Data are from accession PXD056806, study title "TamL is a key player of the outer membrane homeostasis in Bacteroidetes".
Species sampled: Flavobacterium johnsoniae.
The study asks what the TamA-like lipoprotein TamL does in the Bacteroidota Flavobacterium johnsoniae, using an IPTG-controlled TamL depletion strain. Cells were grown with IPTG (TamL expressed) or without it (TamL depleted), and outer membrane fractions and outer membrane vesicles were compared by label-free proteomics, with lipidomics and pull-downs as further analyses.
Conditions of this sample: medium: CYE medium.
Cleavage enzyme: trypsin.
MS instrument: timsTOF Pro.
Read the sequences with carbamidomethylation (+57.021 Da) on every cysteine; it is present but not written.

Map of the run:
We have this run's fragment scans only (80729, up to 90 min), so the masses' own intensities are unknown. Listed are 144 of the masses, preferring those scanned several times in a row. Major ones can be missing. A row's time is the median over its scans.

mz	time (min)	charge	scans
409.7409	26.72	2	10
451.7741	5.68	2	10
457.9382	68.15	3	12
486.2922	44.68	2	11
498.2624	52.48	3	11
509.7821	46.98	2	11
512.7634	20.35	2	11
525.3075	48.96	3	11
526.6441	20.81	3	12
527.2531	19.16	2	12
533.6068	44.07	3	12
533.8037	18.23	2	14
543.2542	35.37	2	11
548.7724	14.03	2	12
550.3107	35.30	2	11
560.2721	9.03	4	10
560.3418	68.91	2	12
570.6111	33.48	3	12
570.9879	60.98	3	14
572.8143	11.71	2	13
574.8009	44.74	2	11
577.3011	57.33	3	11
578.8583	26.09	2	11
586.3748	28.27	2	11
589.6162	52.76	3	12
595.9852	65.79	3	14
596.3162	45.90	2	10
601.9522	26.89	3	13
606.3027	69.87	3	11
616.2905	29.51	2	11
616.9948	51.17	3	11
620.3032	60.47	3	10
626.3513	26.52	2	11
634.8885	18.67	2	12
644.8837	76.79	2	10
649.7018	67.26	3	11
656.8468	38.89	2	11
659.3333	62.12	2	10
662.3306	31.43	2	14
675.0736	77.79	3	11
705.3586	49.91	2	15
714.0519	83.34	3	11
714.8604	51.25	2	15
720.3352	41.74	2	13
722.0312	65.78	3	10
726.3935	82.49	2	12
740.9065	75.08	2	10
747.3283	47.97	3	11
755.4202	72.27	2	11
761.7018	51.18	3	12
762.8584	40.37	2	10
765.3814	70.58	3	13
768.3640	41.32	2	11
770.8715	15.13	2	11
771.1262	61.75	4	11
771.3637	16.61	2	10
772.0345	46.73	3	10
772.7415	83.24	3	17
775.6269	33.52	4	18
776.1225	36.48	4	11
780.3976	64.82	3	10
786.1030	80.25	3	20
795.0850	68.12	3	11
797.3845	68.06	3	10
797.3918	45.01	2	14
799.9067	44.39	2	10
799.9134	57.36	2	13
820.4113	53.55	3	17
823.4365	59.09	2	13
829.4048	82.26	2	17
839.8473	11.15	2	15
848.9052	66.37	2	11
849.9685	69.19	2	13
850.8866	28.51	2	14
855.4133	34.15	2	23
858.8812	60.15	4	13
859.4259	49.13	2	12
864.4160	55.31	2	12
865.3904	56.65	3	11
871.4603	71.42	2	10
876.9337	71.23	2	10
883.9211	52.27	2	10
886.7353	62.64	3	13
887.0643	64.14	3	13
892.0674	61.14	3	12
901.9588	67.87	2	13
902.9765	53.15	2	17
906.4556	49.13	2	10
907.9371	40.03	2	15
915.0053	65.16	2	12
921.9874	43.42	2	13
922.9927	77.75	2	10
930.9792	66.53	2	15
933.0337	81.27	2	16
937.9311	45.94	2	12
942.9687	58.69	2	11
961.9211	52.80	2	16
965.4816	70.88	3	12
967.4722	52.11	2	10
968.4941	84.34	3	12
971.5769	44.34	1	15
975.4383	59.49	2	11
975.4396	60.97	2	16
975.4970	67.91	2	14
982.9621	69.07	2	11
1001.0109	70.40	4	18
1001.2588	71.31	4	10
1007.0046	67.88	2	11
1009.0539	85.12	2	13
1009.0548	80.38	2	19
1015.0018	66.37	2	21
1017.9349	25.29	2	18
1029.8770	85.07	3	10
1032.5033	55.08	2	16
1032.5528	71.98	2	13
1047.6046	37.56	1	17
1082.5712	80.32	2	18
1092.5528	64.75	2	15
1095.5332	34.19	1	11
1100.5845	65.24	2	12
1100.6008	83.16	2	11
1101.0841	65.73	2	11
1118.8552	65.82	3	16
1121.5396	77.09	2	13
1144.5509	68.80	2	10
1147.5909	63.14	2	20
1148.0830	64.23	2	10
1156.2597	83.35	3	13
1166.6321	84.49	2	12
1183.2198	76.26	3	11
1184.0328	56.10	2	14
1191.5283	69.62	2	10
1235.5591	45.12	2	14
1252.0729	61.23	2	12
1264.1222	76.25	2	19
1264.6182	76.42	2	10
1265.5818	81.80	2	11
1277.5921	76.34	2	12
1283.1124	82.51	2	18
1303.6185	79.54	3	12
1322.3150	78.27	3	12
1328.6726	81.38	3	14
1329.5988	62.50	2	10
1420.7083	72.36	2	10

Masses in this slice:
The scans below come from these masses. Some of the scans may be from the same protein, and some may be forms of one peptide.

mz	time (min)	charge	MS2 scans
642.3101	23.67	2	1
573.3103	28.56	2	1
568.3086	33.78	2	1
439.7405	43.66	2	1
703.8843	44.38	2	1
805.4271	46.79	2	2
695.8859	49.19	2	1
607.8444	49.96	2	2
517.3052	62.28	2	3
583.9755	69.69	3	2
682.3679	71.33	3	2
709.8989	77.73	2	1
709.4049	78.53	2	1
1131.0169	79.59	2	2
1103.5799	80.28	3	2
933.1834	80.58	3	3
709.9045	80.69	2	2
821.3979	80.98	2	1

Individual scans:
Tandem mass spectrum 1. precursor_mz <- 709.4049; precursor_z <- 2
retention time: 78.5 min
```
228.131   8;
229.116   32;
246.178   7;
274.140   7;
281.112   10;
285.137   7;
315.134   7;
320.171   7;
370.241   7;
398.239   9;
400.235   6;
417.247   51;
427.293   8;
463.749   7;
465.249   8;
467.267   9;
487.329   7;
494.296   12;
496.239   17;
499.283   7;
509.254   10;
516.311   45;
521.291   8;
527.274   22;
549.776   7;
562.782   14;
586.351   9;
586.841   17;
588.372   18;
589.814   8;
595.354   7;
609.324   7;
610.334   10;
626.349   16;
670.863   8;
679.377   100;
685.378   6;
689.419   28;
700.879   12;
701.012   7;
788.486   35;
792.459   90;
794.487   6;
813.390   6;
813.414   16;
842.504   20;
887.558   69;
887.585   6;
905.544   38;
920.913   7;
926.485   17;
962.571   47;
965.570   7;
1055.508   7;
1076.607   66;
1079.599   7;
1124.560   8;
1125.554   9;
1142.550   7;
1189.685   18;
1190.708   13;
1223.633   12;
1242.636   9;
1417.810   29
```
Possible identities:
- VELNGLLYVIER	near certain
From: Uncharacterized protein (SAMN05444388_101917, A0A1M5HM32)
Assigned peaks:
417.247  y_3
516.311  y_4
679.377  y_5
792.459  y_6
905.544  y_7
962.571  y_8
1076.607  y_9
1189.685  y_10
595.354  y_10²⁺
229.116  b_2
626.349  b_6
499.283  y_4-NH3
586.351  y_10-H2O²⁺
586.841  y_10-NH3²⁺
496.239  b_5-NH3
609.324  b_6-NH3
1417.810  prec
398.239  int. LNGL

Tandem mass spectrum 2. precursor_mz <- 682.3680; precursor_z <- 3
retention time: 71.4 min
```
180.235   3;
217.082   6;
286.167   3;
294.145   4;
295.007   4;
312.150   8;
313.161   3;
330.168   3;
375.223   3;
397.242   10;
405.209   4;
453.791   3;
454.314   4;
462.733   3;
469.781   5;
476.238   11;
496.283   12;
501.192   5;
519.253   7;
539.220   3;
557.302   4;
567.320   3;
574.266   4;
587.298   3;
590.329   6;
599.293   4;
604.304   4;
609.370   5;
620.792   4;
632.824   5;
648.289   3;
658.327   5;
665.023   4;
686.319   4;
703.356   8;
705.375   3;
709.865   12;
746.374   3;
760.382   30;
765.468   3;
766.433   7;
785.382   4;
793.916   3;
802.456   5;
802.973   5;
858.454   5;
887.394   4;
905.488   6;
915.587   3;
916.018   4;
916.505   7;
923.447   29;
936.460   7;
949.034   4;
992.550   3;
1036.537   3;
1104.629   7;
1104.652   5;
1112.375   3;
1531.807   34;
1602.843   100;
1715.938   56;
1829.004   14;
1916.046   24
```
Possible identities:
- ESLLALRPEIYGNIAEEK	near certain
From: Uncharacterized protein (SAMN05444388_101917, A0A1M5HM32)
Assigned peaks:
476.238  y_4
703.356  y_6
760.382  y_7
923.447  y_8
1036.537  y_9
709.865  y_12²⁺
1531.807  y_13
1602.843  y_14
1715.938  y_15
858.454  y_15²⁺
1829.004  y_16
1916.046  y_17
217.082  b_2
330.168  b_3
312.150  b_3-H2O
496.283  b_5-H2O
609.370  b_6-H2O
765.468  b_7-H2O
766.433  b_7-NH3
992.550  b_9-NH3
1104.652  b_10-H2O
454.314  int. LALR

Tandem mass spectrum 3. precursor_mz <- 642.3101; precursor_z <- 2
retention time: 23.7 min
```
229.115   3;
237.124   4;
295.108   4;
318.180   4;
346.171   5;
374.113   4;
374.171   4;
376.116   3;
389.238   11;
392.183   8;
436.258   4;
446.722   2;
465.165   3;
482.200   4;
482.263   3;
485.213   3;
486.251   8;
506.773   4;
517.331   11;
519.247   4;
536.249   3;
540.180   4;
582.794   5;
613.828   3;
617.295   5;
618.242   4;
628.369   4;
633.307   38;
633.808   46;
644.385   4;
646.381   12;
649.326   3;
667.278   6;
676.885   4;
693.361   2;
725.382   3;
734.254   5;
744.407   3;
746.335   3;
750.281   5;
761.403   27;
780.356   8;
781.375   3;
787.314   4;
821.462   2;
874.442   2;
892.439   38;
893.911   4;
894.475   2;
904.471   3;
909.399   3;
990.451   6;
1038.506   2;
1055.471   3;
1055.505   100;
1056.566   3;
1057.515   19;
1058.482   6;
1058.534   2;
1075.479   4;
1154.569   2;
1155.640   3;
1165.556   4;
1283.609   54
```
Possible identities:
- EVYMDEKIEK	near certain
From: MoxR-like ATPase (SAMN05444388_10999, A0A1M6P134)
Assigned peaks:
389.238  y_3
517.331  y_4
646.381  y_5
761.403  y_6
892.439  y_7
446.722  y_7²⁺
1055.505  y_8
1154.569  y_9
229.115  b_2
392.183  b_3
628.369  y_5-H2O
874.442  y_7-H2O
519.247  y_8-H2O²⁺
374.171  b_3-H2O
990.451  b_8-H2O
633.307  prec-H2O²⁺
633.808  prec-NH3²⁺
1283.609  prec
295.108  int. YM
376.116  int. MDE
486.251  int. DEKI

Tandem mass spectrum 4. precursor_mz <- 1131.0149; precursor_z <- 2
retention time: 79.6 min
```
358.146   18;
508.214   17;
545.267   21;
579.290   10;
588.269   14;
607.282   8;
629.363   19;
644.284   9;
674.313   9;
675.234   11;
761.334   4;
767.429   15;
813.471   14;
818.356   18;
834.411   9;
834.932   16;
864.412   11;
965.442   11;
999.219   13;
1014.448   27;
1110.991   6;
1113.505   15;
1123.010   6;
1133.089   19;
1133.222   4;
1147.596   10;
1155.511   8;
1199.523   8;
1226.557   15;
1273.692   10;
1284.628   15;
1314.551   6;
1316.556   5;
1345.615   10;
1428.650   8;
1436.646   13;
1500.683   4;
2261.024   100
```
Possible identities:
- TFEEVLDIYDAFGSESAPDR	very likely
From: Uncharacterized protein (SAMN05444388_101917, A0A1M5HM32)
Assigned peaks:
545.267  y_5
674.313  y_6
761.334  y_7
818.356  y_8
965.442  y_9
1314.551  y_12
1500.683  b_13
588.269  b_5-H2O
2261.024  prec

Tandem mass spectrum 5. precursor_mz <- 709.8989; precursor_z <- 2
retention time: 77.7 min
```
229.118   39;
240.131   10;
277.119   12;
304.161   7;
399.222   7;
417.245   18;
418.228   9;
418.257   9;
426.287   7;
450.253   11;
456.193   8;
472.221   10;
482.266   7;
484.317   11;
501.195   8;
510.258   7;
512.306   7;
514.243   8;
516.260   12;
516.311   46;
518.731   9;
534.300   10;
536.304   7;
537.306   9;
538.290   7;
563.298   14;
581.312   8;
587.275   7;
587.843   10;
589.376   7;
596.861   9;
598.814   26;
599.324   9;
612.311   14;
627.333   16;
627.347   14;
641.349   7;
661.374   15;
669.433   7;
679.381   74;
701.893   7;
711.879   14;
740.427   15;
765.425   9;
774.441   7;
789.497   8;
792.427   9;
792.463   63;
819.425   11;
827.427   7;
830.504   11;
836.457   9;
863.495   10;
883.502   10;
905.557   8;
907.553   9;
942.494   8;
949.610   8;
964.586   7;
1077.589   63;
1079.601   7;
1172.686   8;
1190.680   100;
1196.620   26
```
Relative to scan 1, the neutral mass is about 0.99 Da heavier. The peaks in common include scan 1's b_2, y_3, y_4, y_5, y_6 and y_7. Shifted by that mass: that scan's b_6 to 627.333, y_9 to 1077.589, y_10 to 1190.680.
Possible identities:
- VELN(deam)GLLYVIER	near certain
From: Uncharacterized protein (SAMN05444388_101917, A0A1M5HM32)
Assigned peaks:
304.161  y_2
417.245  y_3
516.311  y_4
679.381  y_5
792.463  y_6
905.557  y_7
1077.589  y_9
1190.680  y_10
229.118  b_2
514.243  b_5
627.333  b_6
740.427  b_7
661.374  y_5-H2O
774.441  y_6-H2O
1172.686  y_10-H2O
399.222  int. LN(deam)GL

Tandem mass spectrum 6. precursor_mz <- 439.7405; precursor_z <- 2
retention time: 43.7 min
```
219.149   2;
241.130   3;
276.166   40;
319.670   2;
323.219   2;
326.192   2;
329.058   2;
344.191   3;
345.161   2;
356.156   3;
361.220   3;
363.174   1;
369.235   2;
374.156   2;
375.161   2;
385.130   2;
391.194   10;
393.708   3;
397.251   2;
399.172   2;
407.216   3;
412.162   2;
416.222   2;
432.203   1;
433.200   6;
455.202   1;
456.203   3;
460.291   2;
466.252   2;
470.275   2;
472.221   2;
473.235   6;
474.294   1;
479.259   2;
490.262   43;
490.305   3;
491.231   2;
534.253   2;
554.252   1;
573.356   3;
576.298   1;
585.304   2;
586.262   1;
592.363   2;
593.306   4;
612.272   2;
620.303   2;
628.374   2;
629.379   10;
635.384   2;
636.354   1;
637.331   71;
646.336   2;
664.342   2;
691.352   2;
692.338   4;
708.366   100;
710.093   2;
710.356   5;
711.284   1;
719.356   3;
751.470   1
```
Possible identities:
- GLAFVDTR	near certain
From: Hypothetical lipoprotein (Fjoh_0820, A5FLS2)
Assigned peaks:
276.166  y_2
391.194  y_3
490.262  y_4
637.331  y_5
708.366  y_6
473.235  y_4-NH3
620.303  y_5-NH3
470.275  b_5-H2O
585.304  b_6-H2O

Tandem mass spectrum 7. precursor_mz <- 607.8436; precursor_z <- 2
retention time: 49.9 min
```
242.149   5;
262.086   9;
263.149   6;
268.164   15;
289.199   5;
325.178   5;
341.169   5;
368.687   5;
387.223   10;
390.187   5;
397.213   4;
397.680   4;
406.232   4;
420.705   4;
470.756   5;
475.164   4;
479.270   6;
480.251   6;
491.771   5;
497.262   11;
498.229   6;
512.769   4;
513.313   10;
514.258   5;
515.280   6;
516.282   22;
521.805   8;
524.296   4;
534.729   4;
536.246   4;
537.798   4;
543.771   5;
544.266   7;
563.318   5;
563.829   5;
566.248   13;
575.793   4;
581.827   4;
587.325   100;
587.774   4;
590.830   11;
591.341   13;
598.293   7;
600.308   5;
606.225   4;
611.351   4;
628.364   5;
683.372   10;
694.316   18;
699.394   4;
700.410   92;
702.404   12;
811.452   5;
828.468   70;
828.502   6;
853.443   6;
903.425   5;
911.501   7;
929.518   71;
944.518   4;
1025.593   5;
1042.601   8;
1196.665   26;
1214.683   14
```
Possible identities:
- ATLTQLANGGIR	near certain
From: Hypothetical lipoprotein (Fjoh_0820, A5FLS2)
Assigned peaks:
516.282  y_5
587.325  y_6
700.410  y_7
828.468  y_8
929.518  y_9
1042.601  y_10
521.805  y_10²⁺
387.223  b_4
515.280  b_5
628.364  b_6
699.394  b_7
683.372  y_7-NH3
811.452  y_8-NH3
911.501  y_9-H2O
563.318  y_11-H2O²⁺
268.164  b_3-H2O
853.443  b_9-NH3
1214.683  prec
242.149  int. QL

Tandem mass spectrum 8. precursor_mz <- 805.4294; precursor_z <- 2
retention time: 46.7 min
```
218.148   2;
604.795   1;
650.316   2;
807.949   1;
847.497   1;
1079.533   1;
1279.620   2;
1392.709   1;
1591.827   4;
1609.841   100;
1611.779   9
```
Possible identities:
- KATDAYNTTIEAIAK	very likely
From: Hypothetical lipoprotein (Fjoh_0820, A5FLS2)
Assigned peaks:
218.148  y_2
650.316  b_6
1079.533  b_10
604.795  b_11²⁺
1279.620  b_12
1392.709  b_13
1609.841  prec

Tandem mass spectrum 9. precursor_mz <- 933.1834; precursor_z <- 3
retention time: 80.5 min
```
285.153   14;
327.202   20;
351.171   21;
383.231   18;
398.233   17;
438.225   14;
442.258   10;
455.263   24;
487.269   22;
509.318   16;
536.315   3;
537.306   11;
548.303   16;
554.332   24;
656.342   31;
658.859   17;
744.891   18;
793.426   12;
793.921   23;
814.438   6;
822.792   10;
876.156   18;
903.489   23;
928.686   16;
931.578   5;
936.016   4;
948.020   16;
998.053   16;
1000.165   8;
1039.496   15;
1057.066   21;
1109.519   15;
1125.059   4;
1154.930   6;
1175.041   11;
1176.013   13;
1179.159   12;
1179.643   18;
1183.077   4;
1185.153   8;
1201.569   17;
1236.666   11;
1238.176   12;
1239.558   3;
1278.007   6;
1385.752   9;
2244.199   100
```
Possible identities:
- GVVANLPYITALPHFTTVPYNPLTAK	very likely
From: Hypothetical lipoprotein (Fjoh_0820, A5FLS2)
Assigned peaks:
903.489  y_8
744.891  y_13²⁺
793.426  y_14²⁺
936.016  y_17²⁺
2244.199  y_20
1179.159  y_21²⁺
327.202  b_4
554.332  b_6
814.438  b_8
948.020  b_18²⁺
536.315  b_6-H2O
537.306  b_6-NH3
285.153  int. VAN
383.231  int. TALP

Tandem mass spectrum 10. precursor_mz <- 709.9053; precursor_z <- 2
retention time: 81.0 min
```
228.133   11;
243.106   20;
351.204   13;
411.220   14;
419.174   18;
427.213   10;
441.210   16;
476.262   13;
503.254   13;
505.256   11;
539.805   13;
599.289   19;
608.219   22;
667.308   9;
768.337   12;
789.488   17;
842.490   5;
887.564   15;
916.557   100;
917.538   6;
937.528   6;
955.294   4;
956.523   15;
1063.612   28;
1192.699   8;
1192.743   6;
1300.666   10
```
Possible identities:
- LNQFPLEILGFK	very likely
From: Leucine Rich repeat-containing protein (SAMN05444388_101723, A0A1M5H6S5)
Assigned peaks:
351.204  y_3
916.557  y_8
1063.612  y_9
228.133  b_2
503.254  b_4
937.528  b_8-H2O

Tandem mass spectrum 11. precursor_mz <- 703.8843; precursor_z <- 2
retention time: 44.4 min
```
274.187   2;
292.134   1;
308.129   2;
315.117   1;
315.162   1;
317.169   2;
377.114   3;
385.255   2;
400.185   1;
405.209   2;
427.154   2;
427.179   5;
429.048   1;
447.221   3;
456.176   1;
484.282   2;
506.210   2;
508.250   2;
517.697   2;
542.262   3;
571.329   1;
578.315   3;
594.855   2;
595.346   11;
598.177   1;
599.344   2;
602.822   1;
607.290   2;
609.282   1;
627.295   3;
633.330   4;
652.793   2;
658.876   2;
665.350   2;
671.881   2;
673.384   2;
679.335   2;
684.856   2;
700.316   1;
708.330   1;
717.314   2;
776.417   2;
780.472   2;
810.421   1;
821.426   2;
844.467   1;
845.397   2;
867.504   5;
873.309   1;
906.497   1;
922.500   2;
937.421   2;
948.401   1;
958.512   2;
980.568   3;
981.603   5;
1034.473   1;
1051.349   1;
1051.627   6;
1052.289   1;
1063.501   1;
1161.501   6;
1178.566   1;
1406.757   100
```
Possible identities:
- M(ox)AHAISPIANPLR	very likely
From: Large ribosomal subunit protein uL29 (rpmC, A5FMZ2)
Assigned peaks:
385.255  y_3
780.472  y_7
867.504  y_8
1051.627  y_10
594.855  y_11²⁺
427.179  b_4
627.295  b_6
609.282  b_6-H2O
844.467  b_9-CH4SO
958.512  b_10-CH4SO
671.881  prec-CH4SO²⁺
1406.757  prec

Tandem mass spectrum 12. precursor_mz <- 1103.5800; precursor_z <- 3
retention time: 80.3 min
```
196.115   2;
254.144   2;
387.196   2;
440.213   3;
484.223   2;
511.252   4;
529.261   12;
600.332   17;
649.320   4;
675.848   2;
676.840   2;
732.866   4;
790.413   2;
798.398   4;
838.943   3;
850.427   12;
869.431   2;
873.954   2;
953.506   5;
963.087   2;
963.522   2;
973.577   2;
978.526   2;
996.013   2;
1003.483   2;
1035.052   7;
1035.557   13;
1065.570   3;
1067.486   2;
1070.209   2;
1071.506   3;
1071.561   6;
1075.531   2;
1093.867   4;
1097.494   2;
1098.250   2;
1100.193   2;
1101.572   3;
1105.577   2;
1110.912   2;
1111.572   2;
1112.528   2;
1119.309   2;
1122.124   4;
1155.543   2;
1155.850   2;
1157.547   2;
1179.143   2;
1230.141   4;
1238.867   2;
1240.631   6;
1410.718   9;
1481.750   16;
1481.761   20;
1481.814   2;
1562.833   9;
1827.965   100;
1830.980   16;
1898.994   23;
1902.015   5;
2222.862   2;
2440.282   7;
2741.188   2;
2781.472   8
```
Possible identities:
- ADIGTAPTAANSGIGIAPPAPLNAFGISYPLQDK	very likely
From: Hypothetical lipoprotein (Fjoh_0820, A5FLS2)
Assigned peaks:
600.332  y_5
850.427  y_7
963.522  y_8
676.840  y_12²⁺
1562.833  y_14
1827.965  y_17
1898.994  y_18
1035.052  y_20²⁺
2440.282  y_24
529.261  b_6
798.398  b_9
869.431  b_10
1240.631  b_14
1410.718  b_16
1481.761  b_17
440.213  b_5-H2O
511.252  b_6-H2O
1035.557  y_20²⁺ iso1

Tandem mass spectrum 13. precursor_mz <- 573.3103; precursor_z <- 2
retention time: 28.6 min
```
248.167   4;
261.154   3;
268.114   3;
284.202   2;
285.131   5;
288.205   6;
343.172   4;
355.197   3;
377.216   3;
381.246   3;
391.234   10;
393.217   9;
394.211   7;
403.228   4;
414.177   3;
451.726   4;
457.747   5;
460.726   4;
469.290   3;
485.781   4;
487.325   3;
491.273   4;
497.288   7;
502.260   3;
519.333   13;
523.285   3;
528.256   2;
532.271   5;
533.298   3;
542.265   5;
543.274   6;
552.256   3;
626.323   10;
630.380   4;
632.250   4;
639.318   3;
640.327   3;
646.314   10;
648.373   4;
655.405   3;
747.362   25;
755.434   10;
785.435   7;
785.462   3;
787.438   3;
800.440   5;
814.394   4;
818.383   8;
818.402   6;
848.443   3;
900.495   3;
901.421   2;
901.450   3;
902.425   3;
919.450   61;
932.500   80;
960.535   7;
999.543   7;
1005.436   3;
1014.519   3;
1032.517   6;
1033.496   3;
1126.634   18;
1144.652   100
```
Possible identities:
- IITATNEDLR	near certain
From: Two-component system, NtrC family, response regulator HydG (SAMN05444388_111137, A0A1M5THR4)
Assigned peaks:
288.205  y_2
403.228  y_3
532.271  y_4
646.314  y_5
747.362  y_6
818.402  y_7
919.450  y_8
1032.517  y_9
901.450  y_8-H2O
902.425  y_8-NH3
1014.519  y_9-H2O
381.246  b_4-H2O
Further peaks fit a co-eluting peptide: VLFHEKPFK/2 at m/z 572.83, with y_3 391.234, b_4 497.288, y_5 648.373, y_7 932.500

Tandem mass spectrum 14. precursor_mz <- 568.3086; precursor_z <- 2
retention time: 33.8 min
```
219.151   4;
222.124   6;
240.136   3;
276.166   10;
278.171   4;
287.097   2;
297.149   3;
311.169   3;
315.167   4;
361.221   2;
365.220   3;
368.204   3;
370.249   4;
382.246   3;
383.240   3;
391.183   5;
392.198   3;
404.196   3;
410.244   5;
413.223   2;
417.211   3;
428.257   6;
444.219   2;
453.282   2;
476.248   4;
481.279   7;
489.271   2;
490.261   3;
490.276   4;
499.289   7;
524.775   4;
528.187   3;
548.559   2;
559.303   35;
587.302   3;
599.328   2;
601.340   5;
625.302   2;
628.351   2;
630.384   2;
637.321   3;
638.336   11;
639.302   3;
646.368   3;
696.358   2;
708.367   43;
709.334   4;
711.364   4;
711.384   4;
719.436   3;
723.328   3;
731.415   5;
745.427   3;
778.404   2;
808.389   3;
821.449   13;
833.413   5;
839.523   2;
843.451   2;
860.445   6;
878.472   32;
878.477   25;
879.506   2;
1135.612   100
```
Relative to scan 6, this peptide measures about 257.14 Da heavier. Shared peaks include that scan's y_2, y_4, y_5 and y_6.
Possible identities:
- EKGLAFVDTR	near certain
From: Hypothetical lipoprotein (Fjoh_0820, A5FLS2)
Assigned peaks:
276.166  y_2
490.261  y_4
637.321  y_5
708.367  y_6
821.449  y_7
878.472  y_8
315.167  b_3
428.257  b_4
499.289  b_5
646.368  b_6
745.427  b_7
860.445  b_8
240.136  b_2-H2O
410.244  b_4-H2O
481.279  b_5-H2O
628.351  b_6-H2O
559.303  prec-H2O²⁺
1135.612  prec

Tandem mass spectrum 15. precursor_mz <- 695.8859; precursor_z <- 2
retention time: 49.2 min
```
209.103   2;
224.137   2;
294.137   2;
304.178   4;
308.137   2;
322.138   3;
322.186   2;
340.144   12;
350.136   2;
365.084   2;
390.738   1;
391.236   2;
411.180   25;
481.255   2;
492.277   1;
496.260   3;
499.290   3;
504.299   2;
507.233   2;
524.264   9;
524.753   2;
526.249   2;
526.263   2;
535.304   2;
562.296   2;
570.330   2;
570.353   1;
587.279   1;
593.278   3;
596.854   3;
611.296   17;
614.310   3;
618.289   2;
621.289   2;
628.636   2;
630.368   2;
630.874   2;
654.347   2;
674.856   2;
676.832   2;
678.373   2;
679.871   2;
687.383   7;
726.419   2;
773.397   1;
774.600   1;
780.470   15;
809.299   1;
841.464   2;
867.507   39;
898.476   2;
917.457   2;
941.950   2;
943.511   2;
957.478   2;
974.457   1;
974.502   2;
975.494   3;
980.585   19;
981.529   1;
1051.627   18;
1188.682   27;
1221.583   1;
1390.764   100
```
Compared with scan 11, the neutral mass is about 16.00 Da lighter. The peaks in common include scan 11's y_7, y_8 and y_10. Moved by the same mass: that scan's b_4 to 411.180, b_6 to 611.296.
Possible identities:
- MAHAISPIANPLR	near certain
From: Large ribosomal subunit protein uL29 (rpmC, A5FMZ2)
Assigned peaks:
499.290  y_4
570.330  y_5
780.470  y_7
390.738  y_7²⁺
867.507  y_8
980.585  y_9
1051.627  y_10
1188.682  y_11
630.368  y_12²⁺
340.144  b_3
411.180  b_4
524.264  b_5
611.296  b_6
322.138  b_3-H2O
593.278  b_6-H2O
1390.764  prec
209.103  int. AH
322.186  int. HAI
630.874  y_12²⁺ iso1

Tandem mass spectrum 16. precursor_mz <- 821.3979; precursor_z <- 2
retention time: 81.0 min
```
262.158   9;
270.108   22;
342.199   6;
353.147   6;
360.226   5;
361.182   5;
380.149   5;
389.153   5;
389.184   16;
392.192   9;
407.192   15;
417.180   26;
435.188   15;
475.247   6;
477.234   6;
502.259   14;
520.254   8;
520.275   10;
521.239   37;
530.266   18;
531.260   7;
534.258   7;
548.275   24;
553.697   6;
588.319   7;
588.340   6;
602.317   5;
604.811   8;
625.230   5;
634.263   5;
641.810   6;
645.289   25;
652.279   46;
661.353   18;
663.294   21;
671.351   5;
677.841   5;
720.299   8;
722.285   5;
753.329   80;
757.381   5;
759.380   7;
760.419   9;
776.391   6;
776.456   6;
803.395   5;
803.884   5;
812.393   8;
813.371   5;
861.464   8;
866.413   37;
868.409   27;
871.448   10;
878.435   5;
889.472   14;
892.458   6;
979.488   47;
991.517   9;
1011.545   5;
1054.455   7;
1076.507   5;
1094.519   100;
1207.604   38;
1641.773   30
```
Possible identities:
- ESAFIDLLTMEMNK	near certain
From: MoxR-like ATPase (SAMN05444388_10999, A0A1M6P134)
Assigned peaks:
392.192  y_3
521.239  y_4
652.279  y_5
753.329  y_6
866.413  y_7
979.488  y_8
1094.519  y_9
1207.604  y_10
677.841  y_11²⁺
435.188  b_4
548.275  b_5
663.294  b_6
776.391  b_7
889.472  b_8
634.263  y_5-H2O
1076.507  y_9-H2O
270.108  b_3-H2O
417.180  b_4-H2O
530.266  b_5-H2O
645.289  b_6-H2O
871.448  b_8-H2O
407.192  a_4
520.275  a_5
812.393  prec-H2O²⁺

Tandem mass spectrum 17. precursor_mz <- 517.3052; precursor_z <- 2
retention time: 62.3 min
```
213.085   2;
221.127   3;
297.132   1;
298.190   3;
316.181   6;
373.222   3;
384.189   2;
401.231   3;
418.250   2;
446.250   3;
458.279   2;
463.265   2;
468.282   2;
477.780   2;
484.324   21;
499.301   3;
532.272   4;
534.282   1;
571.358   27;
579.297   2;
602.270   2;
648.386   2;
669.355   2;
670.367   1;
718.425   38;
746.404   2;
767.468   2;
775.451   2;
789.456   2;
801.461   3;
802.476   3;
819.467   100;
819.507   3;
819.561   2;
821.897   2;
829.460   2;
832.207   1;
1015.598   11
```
Possible identities:
- TITFSPVLR	near certain
From: Uncharacterized protein (SAMN05444388_101917, A0A1M5HM32)
Assigned peaks:
484.324  y_4
571.358  y_5
718.425  y_6
819.467  y_7
316.181  b_3
746.404  b_7
801.461  y_7-H2O
401.231  y_7-H2O²⁺
532.272  b_5-H2O

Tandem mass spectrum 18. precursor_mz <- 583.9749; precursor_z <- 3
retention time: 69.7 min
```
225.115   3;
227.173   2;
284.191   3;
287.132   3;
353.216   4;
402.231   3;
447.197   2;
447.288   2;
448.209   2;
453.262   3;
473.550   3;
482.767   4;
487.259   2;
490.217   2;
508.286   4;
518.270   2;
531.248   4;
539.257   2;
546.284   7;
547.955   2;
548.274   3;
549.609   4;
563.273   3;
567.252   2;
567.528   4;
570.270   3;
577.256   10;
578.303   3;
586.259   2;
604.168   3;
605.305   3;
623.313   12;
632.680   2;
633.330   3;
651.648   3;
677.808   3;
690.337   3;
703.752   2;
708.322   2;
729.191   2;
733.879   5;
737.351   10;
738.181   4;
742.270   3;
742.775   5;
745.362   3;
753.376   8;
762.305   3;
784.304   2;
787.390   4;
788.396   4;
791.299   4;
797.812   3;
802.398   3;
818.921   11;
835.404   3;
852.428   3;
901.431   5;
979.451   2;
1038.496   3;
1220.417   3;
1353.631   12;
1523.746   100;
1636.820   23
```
Possible identities:
- LIGLDLSHNPISDAER	near certain
From: Leucine Rich repeat-containing protein (SAMN05444388_101723, A0A1M5H6S5)
Assigned peaks:
490.217  y_4
577.256  y_5
690.337  y_6
787.390  y_7
901.431  y_8
1038.496  y_9
563.273  y_10²⁺
1353.631  y_12
733.879  y_13²⁺
1523.746  y_14
1636.820  y_15
818.921  y_15²⁺
227.173  b_2
284.191  b_3
788.396  b_15²⁺
287.132  y_2-NH3
753.376  y_14-H2O²⁺
578.303  prec-NH3³⁺

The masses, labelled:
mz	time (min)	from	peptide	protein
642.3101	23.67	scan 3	EVYMDEKIEK	MoxR-like ATPase (A0A1M6P134)
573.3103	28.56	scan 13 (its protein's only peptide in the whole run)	IITATNEDLR	Two-component system, NtrC family, response regulator HydG (A0A1M5THR4) (rests on one peptide)
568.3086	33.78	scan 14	EKGLAFVDTR	Hypothetical lipoprotein (A5FLS2)
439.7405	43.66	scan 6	GLAFVDTR	Hypothetical lipoprotein (A5FLS2)
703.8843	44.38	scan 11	M(ox)AHAISPIANPLR	rpmC
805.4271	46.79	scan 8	KATDAYNTTIEAIAK	Hypothetical lipoprotein (A5FLS2)
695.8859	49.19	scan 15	MAHAISPIANPLR	rpmC
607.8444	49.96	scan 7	ATLTQLANGGIR	Hypothetical lipoprotein (A5FLS2)
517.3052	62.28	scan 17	TITFSPVLR	Uncharacterized protein (A0A1M5HM32)
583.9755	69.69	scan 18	LIGLDLSHNPISDAER	Leucine Rich repeat-containing protein (A0A1M5H6S5)
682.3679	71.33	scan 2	ESLLALRPEIYGNIAEEK	Uncharacterized protein (A0A1M5HM32)
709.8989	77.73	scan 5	VELN(deam)GLLYVIER	Uncharacterized protein (A0A1M5HM32)
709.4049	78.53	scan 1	VELNGLLYVIER	Uncharacterized protein (A0A1M5HM32)
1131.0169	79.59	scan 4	TFEEVLDIYDAFGSESAPDR	Uncharacterized protein (A0A1M5HM32)
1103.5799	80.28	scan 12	ADIGTAPTAANSGIGIAPPAPLNAFGISYPLQDK	Hypothetical lipoprotein (A5FLS2)
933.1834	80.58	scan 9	GVVANLPYITALPHFTTVPYNPLTAK	Hypothetical lipoprotein (A5FLS2)
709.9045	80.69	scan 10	LNQFPLEILGFK	Leucine Rich repeat-containing protein (A0A1M5H6S5)
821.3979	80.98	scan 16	ESAFIDLLTMEMNK	MoxR-like ATPase (A0A1M6P134)

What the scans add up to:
- Scans 1, 2, 4, 5 and 17: 4 peptides of Uncharacterized protein (SAMN05444388_101917, A0A1M5HM32). These scans cover residues 47-76, 196-215 and 238-246 of its 559 residues.
- Scans 3 and 16: 2 peptides of MoxR-like ATPase (SAMN05444388_10999, A0A1M6P134). These scans cover residues 20-33 and 229-238 of its 334 residues.
- Scans 6, 7, 8, 9, 12 and 14: 6 peptides of Hypothetical lipoprotein (Fjoh_0820, A5FLS2). These scans cover residues 252-277, 378-411 and 424-460 of its 524 residues.
- Scans 10 and 18: 2 peptides of Leucine Rich repeat-containing protein (SAMN05444388_101723, A0A1M5H6S5). These scans cover residues 204-215 and 240-255 of its 270 residues.